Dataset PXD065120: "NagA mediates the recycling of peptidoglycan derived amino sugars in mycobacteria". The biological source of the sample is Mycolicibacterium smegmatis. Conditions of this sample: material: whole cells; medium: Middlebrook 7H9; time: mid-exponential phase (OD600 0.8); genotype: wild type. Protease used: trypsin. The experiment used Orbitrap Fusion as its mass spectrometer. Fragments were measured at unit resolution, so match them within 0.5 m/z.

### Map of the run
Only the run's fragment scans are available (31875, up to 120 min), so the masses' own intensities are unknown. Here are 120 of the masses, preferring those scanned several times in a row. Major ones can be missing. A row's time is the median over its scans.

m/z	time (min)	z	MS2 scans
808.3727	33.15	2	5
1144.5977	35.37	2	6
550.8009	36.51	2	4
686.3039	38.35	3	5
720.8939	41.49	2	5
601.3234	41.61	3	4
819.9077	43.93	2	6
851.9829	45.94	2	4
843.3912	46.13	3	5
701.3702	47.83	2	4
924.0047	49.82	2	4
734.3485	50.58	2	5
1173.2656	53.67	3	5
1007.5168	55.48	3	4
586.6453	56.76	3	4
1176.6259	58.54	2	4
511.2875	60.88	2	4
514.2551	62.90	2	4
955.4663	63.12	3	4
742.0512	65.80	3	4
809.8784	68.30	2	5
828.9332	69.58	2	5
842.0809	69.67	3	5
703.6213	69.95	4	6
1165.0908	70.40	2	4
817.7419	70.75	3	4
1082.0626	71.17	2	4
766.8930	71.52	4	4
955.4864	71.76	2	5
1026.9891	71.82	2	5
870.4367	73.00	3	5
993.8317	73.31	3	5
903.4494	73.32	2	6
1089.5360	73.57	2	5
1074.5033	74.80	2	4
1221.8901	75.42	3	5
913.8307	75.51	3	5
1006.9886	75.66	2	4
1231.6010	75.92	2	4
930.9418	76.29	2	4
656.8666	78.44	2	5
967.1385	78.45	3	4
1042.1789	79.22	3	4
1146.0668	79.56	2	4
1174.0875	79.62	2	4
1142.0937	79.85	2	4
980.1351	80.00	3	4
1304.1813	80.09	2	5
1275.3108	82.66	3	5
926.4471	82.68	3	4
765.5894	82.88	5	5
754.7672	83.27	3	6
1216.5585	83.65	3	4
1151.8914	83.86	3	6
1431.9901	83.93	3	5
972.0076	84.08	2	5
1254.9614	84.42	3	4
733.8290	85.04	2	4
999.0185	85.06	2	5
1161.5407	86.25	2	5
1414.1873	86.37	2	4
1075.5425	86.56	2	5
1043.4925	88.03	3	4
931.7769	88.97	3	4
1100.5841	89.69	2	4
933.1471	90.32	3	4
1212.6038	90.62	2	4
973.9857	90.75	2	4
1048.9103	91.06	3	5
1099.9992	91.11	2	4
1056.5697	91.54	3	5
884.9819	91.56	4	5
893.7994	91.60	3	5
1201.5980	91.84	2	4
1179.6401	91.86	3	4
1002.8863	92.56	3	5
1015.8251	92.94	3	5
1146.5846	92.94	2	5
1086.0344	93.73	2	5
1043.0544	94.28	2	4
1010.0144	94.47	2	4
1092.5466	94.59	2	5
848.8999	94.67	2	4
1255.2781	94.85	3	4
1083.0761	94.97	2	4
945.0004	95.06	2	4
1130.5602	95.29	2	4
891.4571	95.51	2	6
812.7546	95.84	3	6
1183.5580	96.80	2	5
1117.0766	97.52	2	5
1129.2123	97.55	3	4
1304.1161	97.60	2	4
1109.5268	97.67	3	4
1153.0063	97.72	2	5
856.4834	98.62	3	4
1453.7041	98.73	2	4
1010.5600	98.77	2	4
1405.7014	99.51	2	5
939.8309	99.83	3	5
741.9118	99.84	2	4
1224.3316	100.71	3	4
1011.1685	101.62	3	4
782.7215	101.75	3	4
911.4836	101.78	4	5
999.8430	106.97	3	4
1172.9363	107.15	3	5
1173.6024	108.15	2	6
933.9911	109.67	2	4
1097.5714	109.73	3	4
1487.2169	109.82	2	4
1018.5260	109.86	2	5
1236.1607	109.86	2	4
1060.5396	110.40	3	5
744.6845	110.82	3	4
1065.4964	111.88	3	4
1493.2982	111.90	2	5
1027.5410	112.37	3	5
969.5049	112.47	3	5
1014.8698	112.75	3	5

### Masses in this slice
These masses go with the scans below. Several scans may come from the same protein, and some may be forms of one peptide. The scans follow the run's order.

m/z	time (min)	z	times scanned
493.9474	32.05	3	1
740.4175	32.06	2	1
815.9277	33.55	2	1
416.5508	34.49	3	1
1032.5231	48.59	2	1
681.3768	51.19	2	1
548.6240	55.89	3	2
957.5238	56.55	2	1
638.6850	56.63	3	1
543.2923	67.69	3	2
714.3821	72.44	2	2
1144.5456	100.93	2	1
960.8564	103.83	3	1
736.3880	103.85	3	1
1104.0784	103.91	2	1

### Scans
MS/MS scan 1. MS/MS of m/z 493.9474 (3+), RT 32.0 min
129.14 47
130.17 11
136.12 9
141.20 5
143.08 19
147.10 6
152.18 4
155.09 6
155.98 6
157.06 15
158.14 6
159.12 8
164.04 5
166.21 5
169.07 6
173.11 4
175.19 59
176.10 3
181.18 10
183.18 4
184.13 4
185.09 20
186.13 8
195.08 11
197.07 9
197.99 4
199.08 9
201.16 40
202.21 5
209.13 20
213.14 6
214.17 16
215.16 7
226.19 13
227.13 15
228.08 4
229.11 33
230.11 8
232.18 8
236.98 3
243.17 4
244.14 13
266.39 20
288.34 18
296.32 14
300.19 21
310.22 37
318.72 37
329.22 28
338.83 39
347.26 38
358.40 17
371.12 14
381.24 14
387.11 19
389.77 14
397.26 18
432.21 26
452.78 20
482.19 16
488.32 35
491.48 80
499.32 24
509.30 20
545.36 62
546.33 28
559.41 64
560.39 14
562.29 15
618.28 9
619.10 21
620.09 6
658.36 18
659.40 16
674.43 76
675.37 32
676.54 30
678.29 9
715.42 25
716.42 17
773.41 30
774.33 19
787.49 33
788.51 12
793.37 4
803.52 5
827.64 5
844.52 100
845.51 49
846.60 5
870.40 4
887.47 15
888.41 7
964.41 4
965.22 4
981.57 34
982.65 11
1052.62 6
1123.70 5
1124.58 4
Fragment ions:
- 175.19: y1+ +R
- 288.34: y2+ +I
- 488.32: y4+ +TV
- 559.41: y5+ +A
- 674.43: y6+ +D
- 787.49: y7+ +I
- 844.52: y8+ +G
- 981.57: y9+ +H
- 491.48: y9++
- 1052.62: y10+ +A
- 1123.70: y11+ +A
- 562.29: y11++
- 619.10: y12++ +L
- 244.14: b2+ +KD
- 499.32: b5+ +LAA
- 318.72: b6++ +H
- 347.26: b7++ +G
- 226.19: b2-H2O+
- 227.13: b2-NH3+
- 329.22: a3+
- 560.39: y5+ isotope
- 675.37: y6+ isotope
- 845.51: y8+ isotope
- 982.65: y9+ isotope
Leading candidate: KDLAAHGIDATVIR, 99%
Source protein: ATP phosphoribosyltransferase (hisG, A0QZX1)

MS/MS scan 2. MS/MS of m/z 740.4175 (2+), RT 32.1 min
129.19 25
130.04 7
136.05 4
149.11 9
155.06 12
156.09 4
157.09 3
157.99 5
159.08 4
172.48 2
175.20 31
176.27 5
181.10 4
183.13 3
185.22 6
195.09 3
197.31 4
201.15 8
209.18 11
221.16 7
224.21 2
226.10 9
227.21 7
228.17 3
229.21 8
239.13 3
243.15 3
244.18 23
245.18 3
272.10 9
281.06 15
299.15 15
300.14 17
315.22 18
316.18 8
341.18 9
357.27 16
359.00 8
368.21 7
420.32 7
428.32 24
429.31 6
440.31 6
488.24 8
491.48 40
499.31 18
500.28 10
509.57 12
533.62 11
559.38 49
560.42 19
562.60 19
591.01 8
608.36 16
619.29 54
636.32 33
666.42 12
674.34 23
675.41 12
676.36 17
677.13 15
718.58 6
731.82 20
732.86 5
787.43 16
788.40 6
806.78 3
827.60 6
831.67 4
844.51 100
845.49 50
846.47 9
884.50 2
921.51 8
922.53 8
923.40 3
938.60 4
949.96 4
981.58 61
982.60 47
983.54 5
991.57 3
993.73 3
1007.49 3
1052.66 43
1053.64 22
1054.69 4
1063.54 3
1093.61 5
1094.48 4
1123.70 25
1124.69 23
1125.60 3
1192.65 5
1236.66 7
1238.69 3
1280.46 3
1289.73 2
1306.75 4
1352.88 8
The same neutral mass as scan 1, at another charge and at about the same time. The peaks in common include that scan's y6+, y7+, y8+, y9+, y9++, y10+, y11+ and y11++.
Fragment ions:
- 175.20: y1+ +R
- 488.24: y4+ +TVI
- 559.38: y5+ +A
- 674.34: y6+ +D
- 787.43: y7+ +I
- 844.51: y8+ +G
- 981.58: y9+ +H
- 491.48: y9++
- 1052.66: y10+ +A
- 1123.70: y11+ +A
- 562.60: y11++
- 1236.66: y12+ +L
- 244.18: b2+ +KD
- 357.27: b3+ +L
- 428.32: b4+ +A
- 499.31: b5+ +A
- 636.32: b6+ +H
- 921.51: b9+ +GID
- 1093.61: b11+ +AT
- 1192.65: b12+ +V
- 827.60: y8-NH3+
- 226.10: b2-H2O+
- 608.36: a6+
- 619.29: b6-NH3+ or y12++
- 676.36: b7-NH3+ or y13++
- 429.31: b4+ isotope
- 560.42: y5+ isotope
- 845.49: y8+ isotope
- 982.60: y9+ isotope
- 1053.64: y10+ isotope
- 1094.48: b11+ isotope
Leading candidate: KDLAAHGIDATVIR, 99%
Source protein: ATP phosphoribosyltransferase (hisG, A0QZX1)

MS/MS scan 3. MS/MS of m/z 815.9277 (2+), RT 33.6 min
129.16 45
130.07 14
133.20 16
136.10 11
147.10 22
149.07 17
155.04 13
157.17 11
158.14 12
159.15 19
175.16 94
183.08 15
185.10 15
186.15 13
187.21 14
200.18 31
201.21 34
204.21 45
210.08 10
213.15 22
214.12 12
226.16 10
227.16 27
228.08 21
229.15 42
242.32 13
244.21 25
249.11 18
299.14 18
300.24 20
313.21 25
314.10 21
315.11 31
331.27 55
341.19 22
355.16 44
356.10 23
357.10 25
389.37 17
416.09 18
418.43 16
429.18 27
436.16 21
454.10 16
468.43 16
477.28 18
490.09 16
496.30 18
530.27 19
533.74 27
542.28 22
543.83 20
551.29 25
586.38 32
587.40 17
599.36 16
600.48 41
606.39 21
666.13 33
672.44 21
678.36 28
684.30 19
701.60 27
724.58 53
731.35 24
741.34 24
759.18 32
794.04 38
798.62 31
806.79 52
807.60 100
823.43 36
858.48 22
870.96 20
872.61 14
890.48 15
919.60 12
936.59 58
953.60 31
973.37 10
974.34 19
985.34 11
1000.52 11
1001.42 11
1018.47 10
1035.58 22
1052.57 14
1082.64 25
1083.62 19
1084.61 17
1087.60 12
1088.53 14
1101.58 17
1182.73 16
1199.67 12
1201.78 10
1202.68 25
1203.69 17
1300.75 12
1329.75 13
Fragment ions:
- 175.16: y1+ +R
- 331.27: y2+ +R
- 684.30: y5+ +HSE
- 741.34: y6+ +G
- 953.60: y8+ +IV
- 477.28: y8++
- 1052.57: y9+ +V
- 1199.67: y10+ +F
- 600.48: y10++
- 1300.75: y11+ +T
- 678.36: b6+
- 890.48: b8+ +IV
- 586.38: b11++ +GHS
- 157.17: y1-H2O+
- 158.14: y1-NH3+
- 530.27: y4-NH3+
- 936.59: y8-NH3+
- 1035.58: y9-NH3+
- 551.29: a5+
- 313.21: b3-H2O+ or y2-H2O+
- 806.79: parent-H2O++
Leading candidate: LGC[Carbamidomethyl]TFVIVGHSERR, 99%
Source protein: Triosephosphate isomerase (tpiA, A0QWW4)

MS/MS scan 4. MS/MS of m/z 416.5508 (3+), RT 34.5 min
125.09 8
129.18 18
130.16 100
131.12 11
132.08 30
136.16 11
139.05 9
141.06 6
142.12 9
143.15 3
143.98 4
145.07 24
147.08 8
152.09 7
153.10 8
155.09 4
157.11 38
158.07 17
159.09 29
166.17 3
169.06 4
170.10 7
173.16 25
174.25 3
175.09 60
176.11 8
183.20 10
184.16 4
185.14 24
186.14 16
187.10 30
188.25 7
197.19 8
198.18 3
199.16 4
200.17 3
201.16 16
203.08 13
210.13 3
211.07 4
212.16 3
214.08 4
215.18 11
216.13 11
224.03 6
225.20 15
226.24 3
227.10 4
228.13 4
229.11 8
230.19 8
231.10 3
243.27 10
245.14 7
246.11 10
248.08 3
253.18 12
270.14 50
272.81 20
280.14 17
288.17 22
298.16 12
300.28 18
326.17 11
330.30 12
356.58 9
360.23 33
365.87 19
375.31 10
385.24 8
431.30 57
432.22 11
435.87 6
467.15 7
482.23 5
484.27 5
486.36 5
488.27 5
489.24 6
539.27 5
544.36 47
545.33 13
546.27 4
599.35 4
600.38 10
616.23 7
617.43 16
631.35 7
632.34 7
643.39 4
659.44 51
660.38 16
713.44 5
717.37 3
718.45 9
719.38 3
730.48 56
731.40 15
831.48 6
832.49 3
Fragment ions:
- 175.09: y1+ +R
- 360.23: y3+ +GK
- 431.30: y4+ +A
- 216.13: y4++
- 544.36: y5+ +L
- 272.81: y5++
- 659.44: y6+ +D
- 330.30: y6++
- 730.48: y7+ +A
- 365.87: y7++
- 831.48: y8+ +T
- 157.11: y1-H2O+
- 298.16: b2-H2O+
- 288.17: a2+
- 159.09: immonium W
- 432.22: y4+ isotope
- 545.33: y5+ isotope
- 660.38: y6+ isotope
- 731.40: y7+ isotope
- 832.49: y8+ isotope
Leading candidate: EWTTADLAGKR, 99%
Source protein: ATP phosphoribosyltransferase (hisG, A0QZX1)

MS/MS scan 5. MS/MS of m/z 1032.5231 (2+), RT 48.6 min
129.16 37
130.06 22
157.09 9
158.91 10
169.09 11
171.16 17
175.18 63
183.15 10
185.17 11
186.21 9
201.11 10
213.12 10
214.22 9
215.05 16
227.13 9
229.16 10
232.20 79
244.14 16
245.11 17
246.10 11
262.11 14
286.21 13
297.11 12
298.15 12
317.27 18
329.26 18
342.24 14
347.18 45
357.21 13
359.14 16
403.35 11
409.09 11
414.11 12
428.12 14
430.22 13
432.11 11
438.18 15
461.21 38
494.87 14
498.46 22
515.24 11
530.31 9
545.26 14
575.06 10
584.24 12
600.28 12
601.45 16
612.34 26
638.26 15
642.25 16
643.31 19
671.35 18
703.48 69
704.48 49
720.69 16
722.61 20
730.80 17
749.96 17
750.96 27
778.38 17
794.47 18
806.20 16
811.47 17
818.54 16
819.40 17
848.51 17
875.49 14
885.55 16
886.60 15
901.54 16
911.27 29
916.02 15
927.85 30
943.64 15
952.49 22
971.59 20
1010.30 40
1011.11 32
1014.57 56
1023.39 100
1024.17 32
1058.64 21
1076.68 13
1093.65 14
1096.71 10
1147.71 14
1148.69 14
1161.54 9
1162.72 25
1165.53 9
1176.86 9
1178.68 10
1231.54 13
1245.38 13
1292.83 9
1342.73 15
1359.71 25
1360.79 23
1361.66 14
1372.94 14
Fragment ions: none made
Leading candidate: unassigned

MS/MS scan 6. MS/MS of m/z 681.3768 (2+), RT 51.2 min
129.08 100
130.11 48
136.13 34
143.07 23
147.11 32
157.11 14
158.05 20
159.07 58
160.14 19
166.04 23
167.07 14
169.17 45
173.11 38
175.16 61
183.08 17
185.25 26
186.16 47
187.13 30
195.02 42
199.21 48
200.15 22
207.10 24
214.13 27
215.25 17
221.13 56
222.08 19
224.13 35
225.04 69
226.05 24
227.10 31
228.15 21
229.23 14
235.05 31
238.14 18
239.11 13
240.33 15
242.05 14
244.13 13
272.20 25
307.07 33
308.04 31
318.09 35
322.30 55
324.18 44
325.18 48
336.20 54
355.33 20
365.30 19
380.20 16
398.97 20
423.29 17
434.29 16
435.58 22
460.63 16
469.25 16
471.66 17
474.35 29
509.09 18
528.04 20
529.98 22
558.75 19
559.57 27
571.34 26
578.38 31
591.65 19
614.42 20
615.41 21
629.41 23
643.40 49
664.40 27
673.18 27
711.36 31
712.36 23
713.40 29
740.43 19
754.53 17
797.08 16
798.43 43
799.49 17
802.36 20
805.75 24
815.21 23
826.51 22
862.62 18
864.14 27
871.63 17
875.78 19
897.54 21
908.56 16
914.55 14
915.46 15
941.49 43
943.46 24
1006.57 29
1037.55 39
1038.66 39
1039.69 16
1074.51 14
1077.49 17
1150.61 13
Fragment ions:
- 175.16: y1+ +R
- 272.20: y2+ +P
- 571.34: y4+ +LW
- 1038.66: y9+
- 324.18: b2+ +HW
- 423.29: b3+ +V
- 157.11: y1-H2O+
- 159.07: immonium W
- 1039.69: y9+ isotope
Leading candidate: HWVAPVTLWPR, 60%
Source protein: Transcriptional regulatory protein (Probably GntR-family) (MSMEI_0127, I7FCI6), if the peptide is right

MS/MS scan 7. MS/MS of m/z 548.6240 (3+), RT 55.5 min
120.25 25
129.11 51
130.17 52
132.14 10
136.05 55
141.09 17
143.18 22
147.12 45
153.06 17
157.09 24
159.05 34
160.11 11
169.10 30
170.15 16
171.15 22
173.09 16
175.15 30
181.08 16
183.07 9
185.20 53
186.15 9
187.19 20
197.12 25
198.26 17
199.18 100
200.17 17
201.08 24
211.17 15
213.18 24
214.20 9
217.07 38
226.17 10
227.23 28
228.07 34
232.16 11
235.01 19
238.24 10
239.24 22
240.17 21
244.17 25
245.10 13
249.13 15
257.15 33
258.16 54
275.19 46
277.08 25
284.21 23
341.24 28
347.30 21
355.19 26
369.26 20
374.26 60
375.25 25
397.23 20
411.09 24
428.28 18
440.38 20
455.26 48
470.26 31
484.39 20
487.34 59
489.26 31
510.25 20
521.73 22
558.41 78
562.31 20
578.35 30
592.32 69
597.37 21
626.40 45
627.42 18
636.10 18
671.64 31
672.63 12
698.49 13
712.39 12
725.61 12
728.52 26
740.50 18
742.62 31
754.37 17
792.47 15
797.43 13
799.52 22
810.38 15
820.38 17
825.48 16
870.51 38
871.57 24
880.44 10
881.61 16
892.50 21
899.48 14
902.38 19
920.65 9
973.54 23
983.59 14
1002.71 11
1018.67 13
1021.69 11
Fragment ions:
- 147.12: y1+ +K
- 275.19: y2+ +Q
- 374.26: y3+ +V
- 487.34: y4+ +L
- 558.41: y5+ +A
- 671.64: y6+ +I
- 742.62: y7+ +A
- 1018.67: y9+ +FE
- 578.35: y10++ +H
- 489.26: b4+
- 626.40: b5+ +H
- 902.38: b7+ +FE
- 973.54: b8+ +A
- 636.10: b11++ +IAL
- 129.11: y1-H2O+
- 257.15: y2-H2O+
- 244.17: y4++ or b2-H2O+
- 627.42: b5+ isotope
- 672.63: y6+ isotope
Leading candidate: M[Oxidation]NLNHFEAIALVQK, 99%
Source protein: Triosephosphate isomerase (tpiA, A0QWW4)

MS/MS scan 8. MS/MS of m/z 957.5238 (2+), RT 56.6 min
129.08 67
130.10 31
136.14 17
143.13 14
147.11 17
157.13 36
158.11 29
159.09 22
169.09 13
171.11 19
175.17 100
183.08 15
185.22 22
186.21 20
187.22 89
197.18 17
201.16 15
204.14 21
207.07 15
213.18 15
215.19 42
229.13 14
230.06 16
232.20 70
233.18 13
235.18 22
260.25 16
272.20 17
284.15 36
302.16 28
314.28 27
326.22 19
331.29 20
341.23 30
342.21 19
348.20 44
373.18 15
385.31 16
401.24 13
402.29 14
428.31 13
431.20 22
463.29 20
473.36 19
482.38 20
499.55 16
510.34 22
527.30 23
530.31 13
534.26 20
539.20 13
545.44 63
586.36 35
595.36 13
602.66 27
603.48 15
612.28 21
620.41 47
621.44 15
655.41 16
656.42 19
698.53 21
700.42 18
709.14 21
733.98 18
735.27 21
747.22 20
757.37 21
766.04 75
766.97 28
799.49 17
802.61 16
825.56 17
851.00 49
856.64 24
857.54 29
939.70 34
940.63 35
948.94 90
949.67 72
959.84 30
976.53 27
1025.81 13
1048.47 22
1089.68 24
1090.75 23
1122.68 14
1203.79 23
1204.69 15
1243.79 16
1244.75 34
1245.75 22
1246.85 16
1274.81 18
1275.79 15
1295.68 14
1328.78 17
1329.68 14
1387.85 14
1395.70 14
Fragment ions:
- 175.17: y1+ +R
- 331.29: y3+ +GV
- 402.29: y4+ +A
- 473.36: y5+ +A
- 586.36: y6+ +I
- 802.61: y8+ +SE
- 976.53: y10+ +SS
- 1089.68: y11+ +L
- 545.44: y11++
- 1203.79: y12+ +N
- 1274.81: y13+ +A
- 1387.85: y14+ +L
- 185.22: b2+ +AI
- 341.23: b3+ +R
- 527.30: b5+ +GE
- 825.56: b8+ +LAN
- 1328.78: b13+
- 314.28: y3-NH3+
- 385.31: y4-NH3+
- 510.34: b5-NH3+
- 157.13: a2+ or y1-H2O+
- 948.94: parent-H2O++
- 1204.69: y12+ isotope
- 1275.79: y13+ isotope
- 1329.68: b13+ isotope
Leading candidate: AIRGELANLSSSEIAAGVR, 99%
Source protein: Triosephosphate isomerase (tpiA, A0QWW4)

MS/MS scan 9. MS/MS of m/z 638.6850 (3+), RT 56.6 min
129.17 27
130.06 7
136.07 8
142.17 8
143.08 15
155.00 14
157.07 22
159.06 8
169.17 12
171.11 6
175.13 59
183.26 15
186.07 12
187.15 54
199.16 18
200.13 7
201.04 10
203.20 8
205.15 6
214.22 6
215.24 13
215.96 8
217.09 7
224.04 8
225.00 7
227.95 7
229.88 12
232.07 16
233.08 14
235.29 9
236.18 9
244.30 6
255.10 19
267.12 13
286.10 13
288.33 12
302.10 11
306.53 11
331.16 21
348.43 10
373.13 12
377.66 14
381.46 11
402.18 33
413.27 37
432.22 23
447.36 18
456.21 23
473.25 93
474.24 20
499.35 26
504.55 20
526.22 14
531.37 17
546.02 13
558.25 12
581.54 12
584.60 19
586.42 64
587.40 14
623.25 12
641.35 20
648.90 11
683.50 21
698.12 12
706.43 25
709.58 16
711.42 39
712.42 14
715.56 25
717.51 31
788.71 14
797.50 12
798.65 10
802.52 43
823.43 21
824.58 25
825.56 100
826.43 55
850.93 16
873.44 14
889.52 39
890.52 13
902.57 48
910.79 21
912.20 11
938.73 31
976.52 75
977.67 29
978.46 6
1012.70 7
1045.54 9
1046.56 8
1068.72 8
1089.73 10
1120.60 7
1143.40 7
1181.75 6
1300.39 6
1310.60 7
Same neutral mass as scan 8, in a different charge state and at about the same time. Shared peaks include that scan's y1+, y3+, y4+, y5+, y6+, y8+, y10+ and y11+.
Fragment ions:
- 175.13: y1+ +R
- 331.16: y3+ +GV
- 402.18: y4+ +A
- 473.25: y5+ +A
- 586.42: y6+ +I
- 715.56: y7+ +E
- 802.52: y8+ +S
- 889.52: y9+ +S
- 976.52: y10+ +S
- 1089.73: y11+ +L
- 171.11: b3++ +AIR
- 711.42: b7+
- 825.56: b8+ +N
- 413.27: b8++
- 1181.75: b12-H2O+
- 499.35: a5+
- 683.50: a7+
- 797.50: a8+
- 474.24: y5+ isotope
- 587.40: y6+ isotope
- 712.42: b7+ isotope
- 826.43: b8+ isotope
- 890.52: y9+ isotope
- 977.67: y10+ isotope
Leading candidate: AIRGELANLSSSEIAAGVR, 99%
Source protein: Triosephosphate isomerase (tpiA, A0QWW4)

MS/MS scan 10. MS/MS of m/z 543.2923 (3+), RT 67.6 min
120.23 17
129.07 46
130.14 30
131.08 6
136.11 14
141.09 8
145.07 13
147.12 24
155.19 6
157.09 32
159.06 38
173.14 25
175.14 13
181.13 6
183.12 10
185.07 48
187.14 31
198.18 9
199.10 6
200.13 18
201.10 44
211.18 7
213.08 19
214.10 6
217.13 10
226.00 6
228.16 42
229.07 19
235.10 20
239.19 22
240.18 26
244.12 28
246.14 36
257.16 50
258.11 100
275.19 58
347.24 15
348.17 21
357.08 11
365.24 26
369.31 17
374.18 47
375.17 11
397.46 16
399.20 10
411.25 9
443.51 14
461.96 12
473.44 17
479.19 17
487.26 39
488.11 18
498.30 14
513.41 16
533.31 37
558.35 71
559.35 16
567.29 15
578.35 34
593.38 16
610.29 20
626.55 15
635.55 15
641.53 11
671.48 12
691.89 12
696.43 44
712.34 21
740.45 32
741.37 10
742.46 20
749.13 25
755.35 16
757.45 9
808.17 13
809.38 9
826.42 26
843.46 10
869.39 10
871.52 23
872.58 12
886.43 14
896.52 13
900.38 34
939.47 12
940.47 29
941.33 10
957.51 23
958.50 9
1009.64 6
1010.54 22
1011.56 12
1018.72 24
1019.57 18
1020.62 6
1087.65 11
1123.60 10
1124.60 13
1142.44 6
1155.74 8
Relative to scan 7, the neutral mass is about 16.00 Da lighter. Shared peaks include scan 7's y2+, y3+, y4+, y5+, y6+, y7+, y9+ and y10++. Shifted by that mass: scan 7's b5+ to 610.29, b7+ to 886.43, b8+ to 957.51.
Fragment ions:
- 147.12: y1+ +K
- 275.19: y2+ +Q
- 374.18: y3+ +V
- 487.26: y4+ +L
- 558.35: y5+ +A
- 671.48: y6+ +I
- 742.46: y7+ +A
- 871.52: y8+ +E
- 1018.72: y9+ +F
- 1155.74: y10+ +H
- 578.35: y10++
- 635.55: y11++ +N
- 691.89: y12++ +L
- 749.13: y13++ +N
- 246.14: b2+ +MN
- 610.29: b5+ +LNH
- 757.45: b6+ +F
- 886.43: b7+ +E
- 957.51: b8+ +A
- 479.19: b8++
- 129.07: y1-H2O+
- 257.16: y2-H2O+
- 120.23: immonium F
- 375.17: y3+ isotope
- 559.35: y5+ isotope
- 872.58: y8+ isotope
- 958.50: b8+ isotope
- 1019.57: y9+ isotope
Leading candidate: MNLNHFEAIALVQK, 99%
Source protein: Triosephosphate isomerase (tpiA, A0QWW4)

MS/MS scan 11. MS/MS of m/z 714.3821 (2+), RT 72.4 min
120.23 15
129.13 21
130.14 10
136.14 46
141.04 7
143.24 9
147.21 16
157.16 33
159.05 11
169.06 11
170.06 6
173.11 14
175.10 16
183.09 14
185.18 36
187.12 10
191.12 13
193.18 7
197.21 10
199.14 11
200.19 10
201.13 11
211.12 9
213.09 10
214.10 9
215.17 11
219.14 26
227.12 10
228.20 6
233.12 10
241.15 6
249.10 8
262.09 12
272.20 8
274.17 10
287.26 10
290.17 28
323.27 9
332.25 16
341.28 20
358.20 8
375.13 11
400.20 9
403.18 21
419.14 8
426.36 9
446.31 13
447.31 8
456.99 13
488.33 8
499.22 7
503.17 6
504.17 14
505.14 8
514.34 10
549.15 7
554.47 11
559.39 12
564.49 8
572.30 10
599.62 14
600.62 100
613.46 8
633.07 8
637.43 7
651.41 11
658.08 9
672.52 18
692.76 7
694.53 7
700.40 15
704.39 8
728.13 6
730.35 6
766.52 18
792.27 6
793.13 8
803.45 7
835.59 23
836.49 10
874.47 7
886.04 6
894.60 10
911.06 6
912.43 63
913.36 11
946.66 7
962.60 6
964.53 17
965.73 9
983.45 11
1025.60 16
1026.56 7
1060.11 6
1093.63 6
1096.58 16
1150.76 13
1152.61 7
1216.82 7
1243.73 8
Fragment ions:
- 147.21: y1+ +K
- 262.09: y2+ +D
- 572.30: y4+ +YF
- 700.40: y5+ +K
- 912.43: y7+ +PD
- 456.99: y7++
- 1025.60: y8+ +L
- 1096.58: y9+ +A
- 1243.73: y10+ +F
- 658.08: y11++ +A
- 185.18: b2+ +IA
- 332.25: b3+ +F
- 403.18: b4+ +A
- 613.46: b6+ +LP
- 129.13: y1-H2O+
- 157.16: a2+
- 488.33: a5+
- 120.23: immonium F
- 136.14: immonium Y
- 913.36: y7+ isotope
- 1026.56: y8+ isotope
Leading candidate: IAFALPDKYFDK, 99%
Source protein: Triosephosphate isomerase (tpiA, A0QWW4)

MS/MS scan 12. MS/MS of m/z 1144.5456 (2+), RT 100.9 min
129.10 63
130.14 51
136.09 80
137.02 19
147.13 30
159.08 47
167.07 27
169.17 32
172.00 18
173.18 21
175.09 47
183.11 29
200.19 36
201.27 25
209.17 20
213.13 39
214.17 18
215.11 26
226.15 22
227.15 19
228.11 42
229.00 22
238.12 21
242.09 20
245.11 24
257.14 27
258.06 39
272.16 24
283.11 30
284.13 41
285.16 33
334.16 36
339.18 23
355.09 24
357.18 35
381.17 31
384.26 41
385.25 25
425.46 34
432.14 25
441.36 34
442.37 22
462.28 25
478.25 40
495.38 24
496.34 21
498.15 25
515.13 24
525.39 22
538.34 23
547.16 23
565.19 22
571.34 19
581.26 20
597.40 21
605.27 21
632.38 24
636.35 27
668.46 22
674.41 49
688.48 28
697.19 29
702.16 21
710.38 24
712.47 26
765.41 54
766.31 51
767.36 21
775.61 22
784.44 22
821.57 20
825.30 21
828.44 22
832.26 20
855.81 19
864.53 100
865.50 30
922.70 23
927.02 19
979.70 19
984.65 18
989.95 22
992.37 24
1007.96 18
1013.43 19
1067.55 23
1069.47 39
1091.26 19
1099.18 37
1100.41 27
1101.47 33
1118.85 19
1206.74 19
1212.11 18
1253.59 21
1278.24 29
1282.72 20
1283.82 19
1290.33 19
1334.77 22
Fragment ions:
- 175.09: y1+ +R
- 272.16: y2+ +P
- 432.14: y3+ +C[Carbamidomethyl]
- 547.16: y4+ +D
- 710.38: y5+ +Y
- 825.30: y6+ +D
- 1069.47: y8+ +ML
- 228.11: b2+ +VQ
- 384.26: b4+ +GV
- 200.19: a2+
- 257.14: a3+
- 136.09: immonium Y
Leading candidate: VQGVVFGQQYLMLDYDC[Carbamidomethyl]PR, 90%
Source protein: ATP phosphoribosyltransferase (hisG, A0QZX1)

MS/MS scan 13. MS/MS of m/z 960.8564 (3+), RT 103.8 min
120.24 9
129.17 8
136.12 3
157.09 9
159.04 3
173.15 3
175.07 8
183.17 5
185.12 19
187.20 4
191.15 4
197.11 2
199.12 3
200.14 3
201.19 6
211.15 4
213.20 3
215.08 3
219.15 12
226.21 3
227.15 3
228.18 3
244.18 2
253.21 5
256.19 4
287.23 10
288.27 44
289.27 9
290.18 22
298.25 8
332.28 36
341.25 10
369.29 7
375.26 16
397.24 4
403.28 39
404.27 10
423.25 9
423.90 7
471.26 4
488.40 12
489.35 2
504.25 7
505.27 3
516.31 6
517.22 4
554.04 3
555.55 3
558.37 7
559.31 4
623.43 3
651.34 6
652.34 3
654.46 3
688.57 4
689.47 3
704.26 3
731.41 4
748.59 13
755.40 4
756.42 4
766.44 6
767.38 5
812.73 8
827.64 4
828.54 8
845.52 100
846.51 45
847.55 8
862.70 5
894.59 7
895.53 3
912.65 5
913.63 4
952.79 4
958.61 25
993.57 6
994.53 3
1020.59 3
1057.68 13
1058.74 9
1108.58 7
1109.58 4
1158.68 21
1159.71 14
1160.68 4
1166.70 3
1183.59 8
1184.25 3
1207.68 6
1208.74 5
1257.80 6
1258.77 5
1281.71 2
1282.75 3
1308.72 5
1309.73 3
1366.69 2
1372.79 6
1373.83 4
Against scan 11, the neutral mass is about 1452.80 Da heavier. Shared peaks include scan 11's b2+ and b3+. Shifted by that mass, divided by the ion's charge: scan 11's y7++ to 1183.59 (y20++ here).
Fragment ions:
- 288.27: y2+ +LR
- 504.25: y4+ +TD
- 651.34: y5+ +F
- 748.59: y6+ +P
- 845.52: y7+ +P
- 423.25: y7++
- 958.61: y8+ +I
- 1057.68: y9+ +V
- 1158.68: y10+ +T
- 1257.80: y11+ +V
- 1372.79: y12+ +D
- 1183.59: y20++
- 185.12: b2+ +IA
- 332.28: b3+ +F
- 516.31: b5+ +AL
- 1166.70: b10+
- 1281.71: b11+ +D
- 812.73: b14++ +KVD
- 912.65: b16++ +VT
- 731.41: y6-NH3+
- 488.40: a5+
- 157.09: a2+ or y1-H2O+
- 403.28: y3+ or b4+
- 120.24: immonium F
- 136.12: immonium Y
- 505.27: y4+ isotope
- 846.51: y7+ isotope
- 1058.74: y9+ isotope
- 1159.71: y10+ isotope
- 1258.77: y11+ isotope
- 1373.83: y12+ isotope
Leading candidate: IAFALPDKYFDKVDVTVIPPFTDLR, 99%
Source protein: Triosephosphate isomerase (tpiA, A0QWW4)

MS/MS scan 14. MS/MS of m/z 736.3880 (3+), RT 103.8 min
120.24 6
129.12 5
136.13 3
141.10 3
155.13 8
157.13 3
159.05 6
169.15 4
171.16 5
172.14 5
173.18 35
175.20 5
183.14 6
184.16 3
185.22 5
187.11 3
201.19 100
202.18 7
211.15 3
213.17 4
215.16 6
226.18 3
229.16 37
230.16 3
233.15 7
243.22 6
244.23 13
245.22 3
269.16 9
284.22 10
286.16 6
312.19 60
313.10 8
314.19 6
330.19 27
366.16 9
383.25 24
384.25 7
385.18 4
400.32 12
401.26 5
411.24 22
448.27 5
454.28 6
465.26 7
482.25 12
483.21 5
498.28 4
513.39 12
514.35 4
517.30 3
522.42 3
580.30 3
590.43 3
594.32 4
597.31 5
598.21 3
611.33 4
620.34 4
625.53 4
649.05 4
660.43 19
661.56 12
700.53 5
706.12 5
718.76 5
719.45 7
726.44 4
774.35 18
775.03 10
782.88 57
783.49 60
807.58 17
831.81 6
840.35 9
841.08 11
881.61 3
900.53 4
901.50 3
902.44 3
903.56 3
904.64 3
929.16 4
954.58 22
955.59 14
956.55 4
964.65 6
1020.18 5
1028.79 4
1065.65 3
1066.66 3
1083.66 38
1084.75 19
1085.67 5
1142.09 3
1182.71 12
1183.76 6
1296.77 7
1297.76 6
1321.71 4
Fragment ions:
- 244.23: y2+ +PK
- 400.32: y3+ +R
- 513.39: y4+ +L
- 660.43: y5+ +F
- 807.58: y6+ +F
- 954.58: y7+ +F
- 1083.66: y8+ +E
- 1182.71: y9+ +V
- 1296.77: y10+ +N
- 649.05: y10++
- 782.88: y13++ +PGN
- 840.35: y14++ +D
- 229.16: b2+ +DL
- 330.19: b3+ +T
- 129.12: y1-H2O+
- 226.18: y2-H2O+
- 383.25: y3-NH3+
- 1065.65: y8-H2O+
- 211.15: b2-H2O+
- 312.19: b3-H2O+
- 411.24: b4-H2O+
- 201.19: a2+
- 120.24: immonium F
- 384.25: y3-NH3+ isotope
- 514.35: y4+ isotope
- 955.59: y7+ isotope
- 1084.75: y8+ isotope
- 1183.76: y9+ isotope
- 1297.76: y10+ isotope
Leading candidate: DLTVVDPGNNVEFFFLRPK, 99%
Source protein: ATP phosphoribosyltransferase (hisG, A0QZX1)

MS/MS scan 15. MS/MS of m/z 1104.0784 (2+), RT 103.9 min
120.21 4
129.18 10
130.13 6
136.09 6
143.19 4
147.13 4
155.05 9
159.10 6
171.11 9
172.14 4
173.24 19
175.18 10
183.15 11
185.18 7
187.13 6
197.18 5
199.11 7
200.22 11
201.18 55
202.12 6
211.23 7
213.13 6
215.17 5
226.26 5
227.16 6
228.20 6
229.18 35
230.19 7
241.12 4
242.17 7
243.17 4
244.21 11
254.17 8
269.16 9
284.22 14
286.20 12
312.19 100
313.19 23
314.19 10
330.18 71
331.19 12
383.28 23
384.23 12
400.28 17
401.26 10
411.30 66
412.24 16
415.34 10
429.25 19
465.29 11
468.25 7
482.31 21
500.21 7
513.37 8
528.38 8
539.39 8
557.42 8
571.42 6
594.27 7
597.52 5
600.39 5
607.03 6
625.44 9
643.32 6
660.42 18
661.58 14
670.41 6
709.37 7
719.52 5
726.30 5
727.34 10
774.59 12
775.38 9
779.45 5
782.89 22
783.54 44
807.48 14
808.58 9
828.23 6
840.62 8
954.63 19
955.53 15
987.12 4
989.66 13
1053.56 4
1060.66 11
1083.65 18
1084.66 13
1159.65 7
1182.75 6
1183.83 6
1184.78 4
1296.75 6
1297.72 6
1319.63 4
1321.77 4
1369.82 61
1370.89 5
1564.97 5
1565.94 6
The same neutral mass as scan 14, at another charge and at about the same time. The peaks in common include that scan's y5+, y6+, y7+, y8+, y9+, y10+, y13++ and y14++.
Fragment ions:
- 147.13: y1+ +K
- 244.21: y2+ +P
- 400.28: y3+ +R
- 513.37: y4+ +L
- 660.42: y5+ +F
- 807.48: y6+ +F
- 954.63: y7+ +F
- 1083.65: y8+ +E
- 1182.75: y9+ +V
- 1296.75: y10+ +N
- 1564.97: y13+ +PGN
- 782.89: y13++
- 840.62: y14++ +D
- 229.18: b2+ +DL
- 330.18: b3+ +T
- 429.25: b4+ +V
- 528.38: b5+ +V
- 643.32: b6+ +D
- 129.18: y1-H2O+
- 226.26: y2-H2O+
- 227.16: y2-NH3+
- 383.28: y3-NH3+
- 211.23: b2-H2O+
- 312.19: b3-H2O+
- 411.30: b4-H2O+
- 625.44: b6-H2O+
- 779.45: b8-H2O+
- 201.18: a2+
- 120.21: immonium F
- 412.24: b4-H2O+ isotope
- 808.58: y6+ isotope
- 955.53: y7+ isotope
- 1084.66: y8+ isotope
- 1297.72: y10+ isotope
Leading candidate: DLTVVDPGNNVEFFFLRPK, 99%
Source protein: ATP phosphoribosyltransferase (hisG, A0QZX1)

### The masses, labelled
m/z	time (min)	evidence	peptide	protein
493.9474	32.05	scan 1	KDLAAHGIDATVIR	hisG
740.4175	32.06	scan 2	KDLAAHGIDATVIR	hisG
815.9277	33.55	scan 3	LGC[Carbamidomethyl]TFVIVGHSERR	tpiA
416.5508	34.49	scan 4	EWTTADLAGKR	hisG
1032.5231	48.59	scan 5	not assigned	-
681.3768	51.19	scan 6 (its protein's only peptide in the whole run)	HWVAPVTLWPR (uncertain)	Transcriptional regulatory protein (Probably GntR-family) (I7FCI6), if the peptide is right (rests on one peptide)
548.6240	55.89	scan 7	M[Oxidation]NLNHFEAIALVQK	tpiA
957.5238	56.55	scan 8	AIRGELANLSSSEIAAGVR	tpiA
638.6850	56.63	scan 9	AIRGELANLSSSEIAAGVR	tpiA
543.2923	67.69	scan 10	MNLNHFEAIALVQK	tpiA
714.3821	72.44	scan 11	IAFALPDKYFDK	tpiA
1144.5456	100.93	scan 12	VQGVVFGQQYLMLDYDC[Carbamidomethyl]PR	hisG
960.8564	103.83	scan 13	IAFALPDKYFDKVDVTVIPPFTDLR	tpiA
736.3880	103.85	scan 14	DLTVVDPGNNVEFFFLRPK	hisG
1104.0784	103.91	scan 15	DLTVVDPGNNVEFFFLRPK	hisG

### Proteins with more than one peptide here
- Scans 1, 2, 4, 12, 14 and 15: 4 peptides of ATP phosphoribosyltransferase (hisG, A0QZX1). These scans cover residues 37-55, 105-115, 126-139 and 207-225 of its 288 residues.
- Scans 3, 7, 8, 9, 10, 11 and 13: 5 peptides of Triosephosphate isomerase (tpiA, A0QWW4). These scans cover residues 13-51, 91-104 and 194-212 of its 261 residues.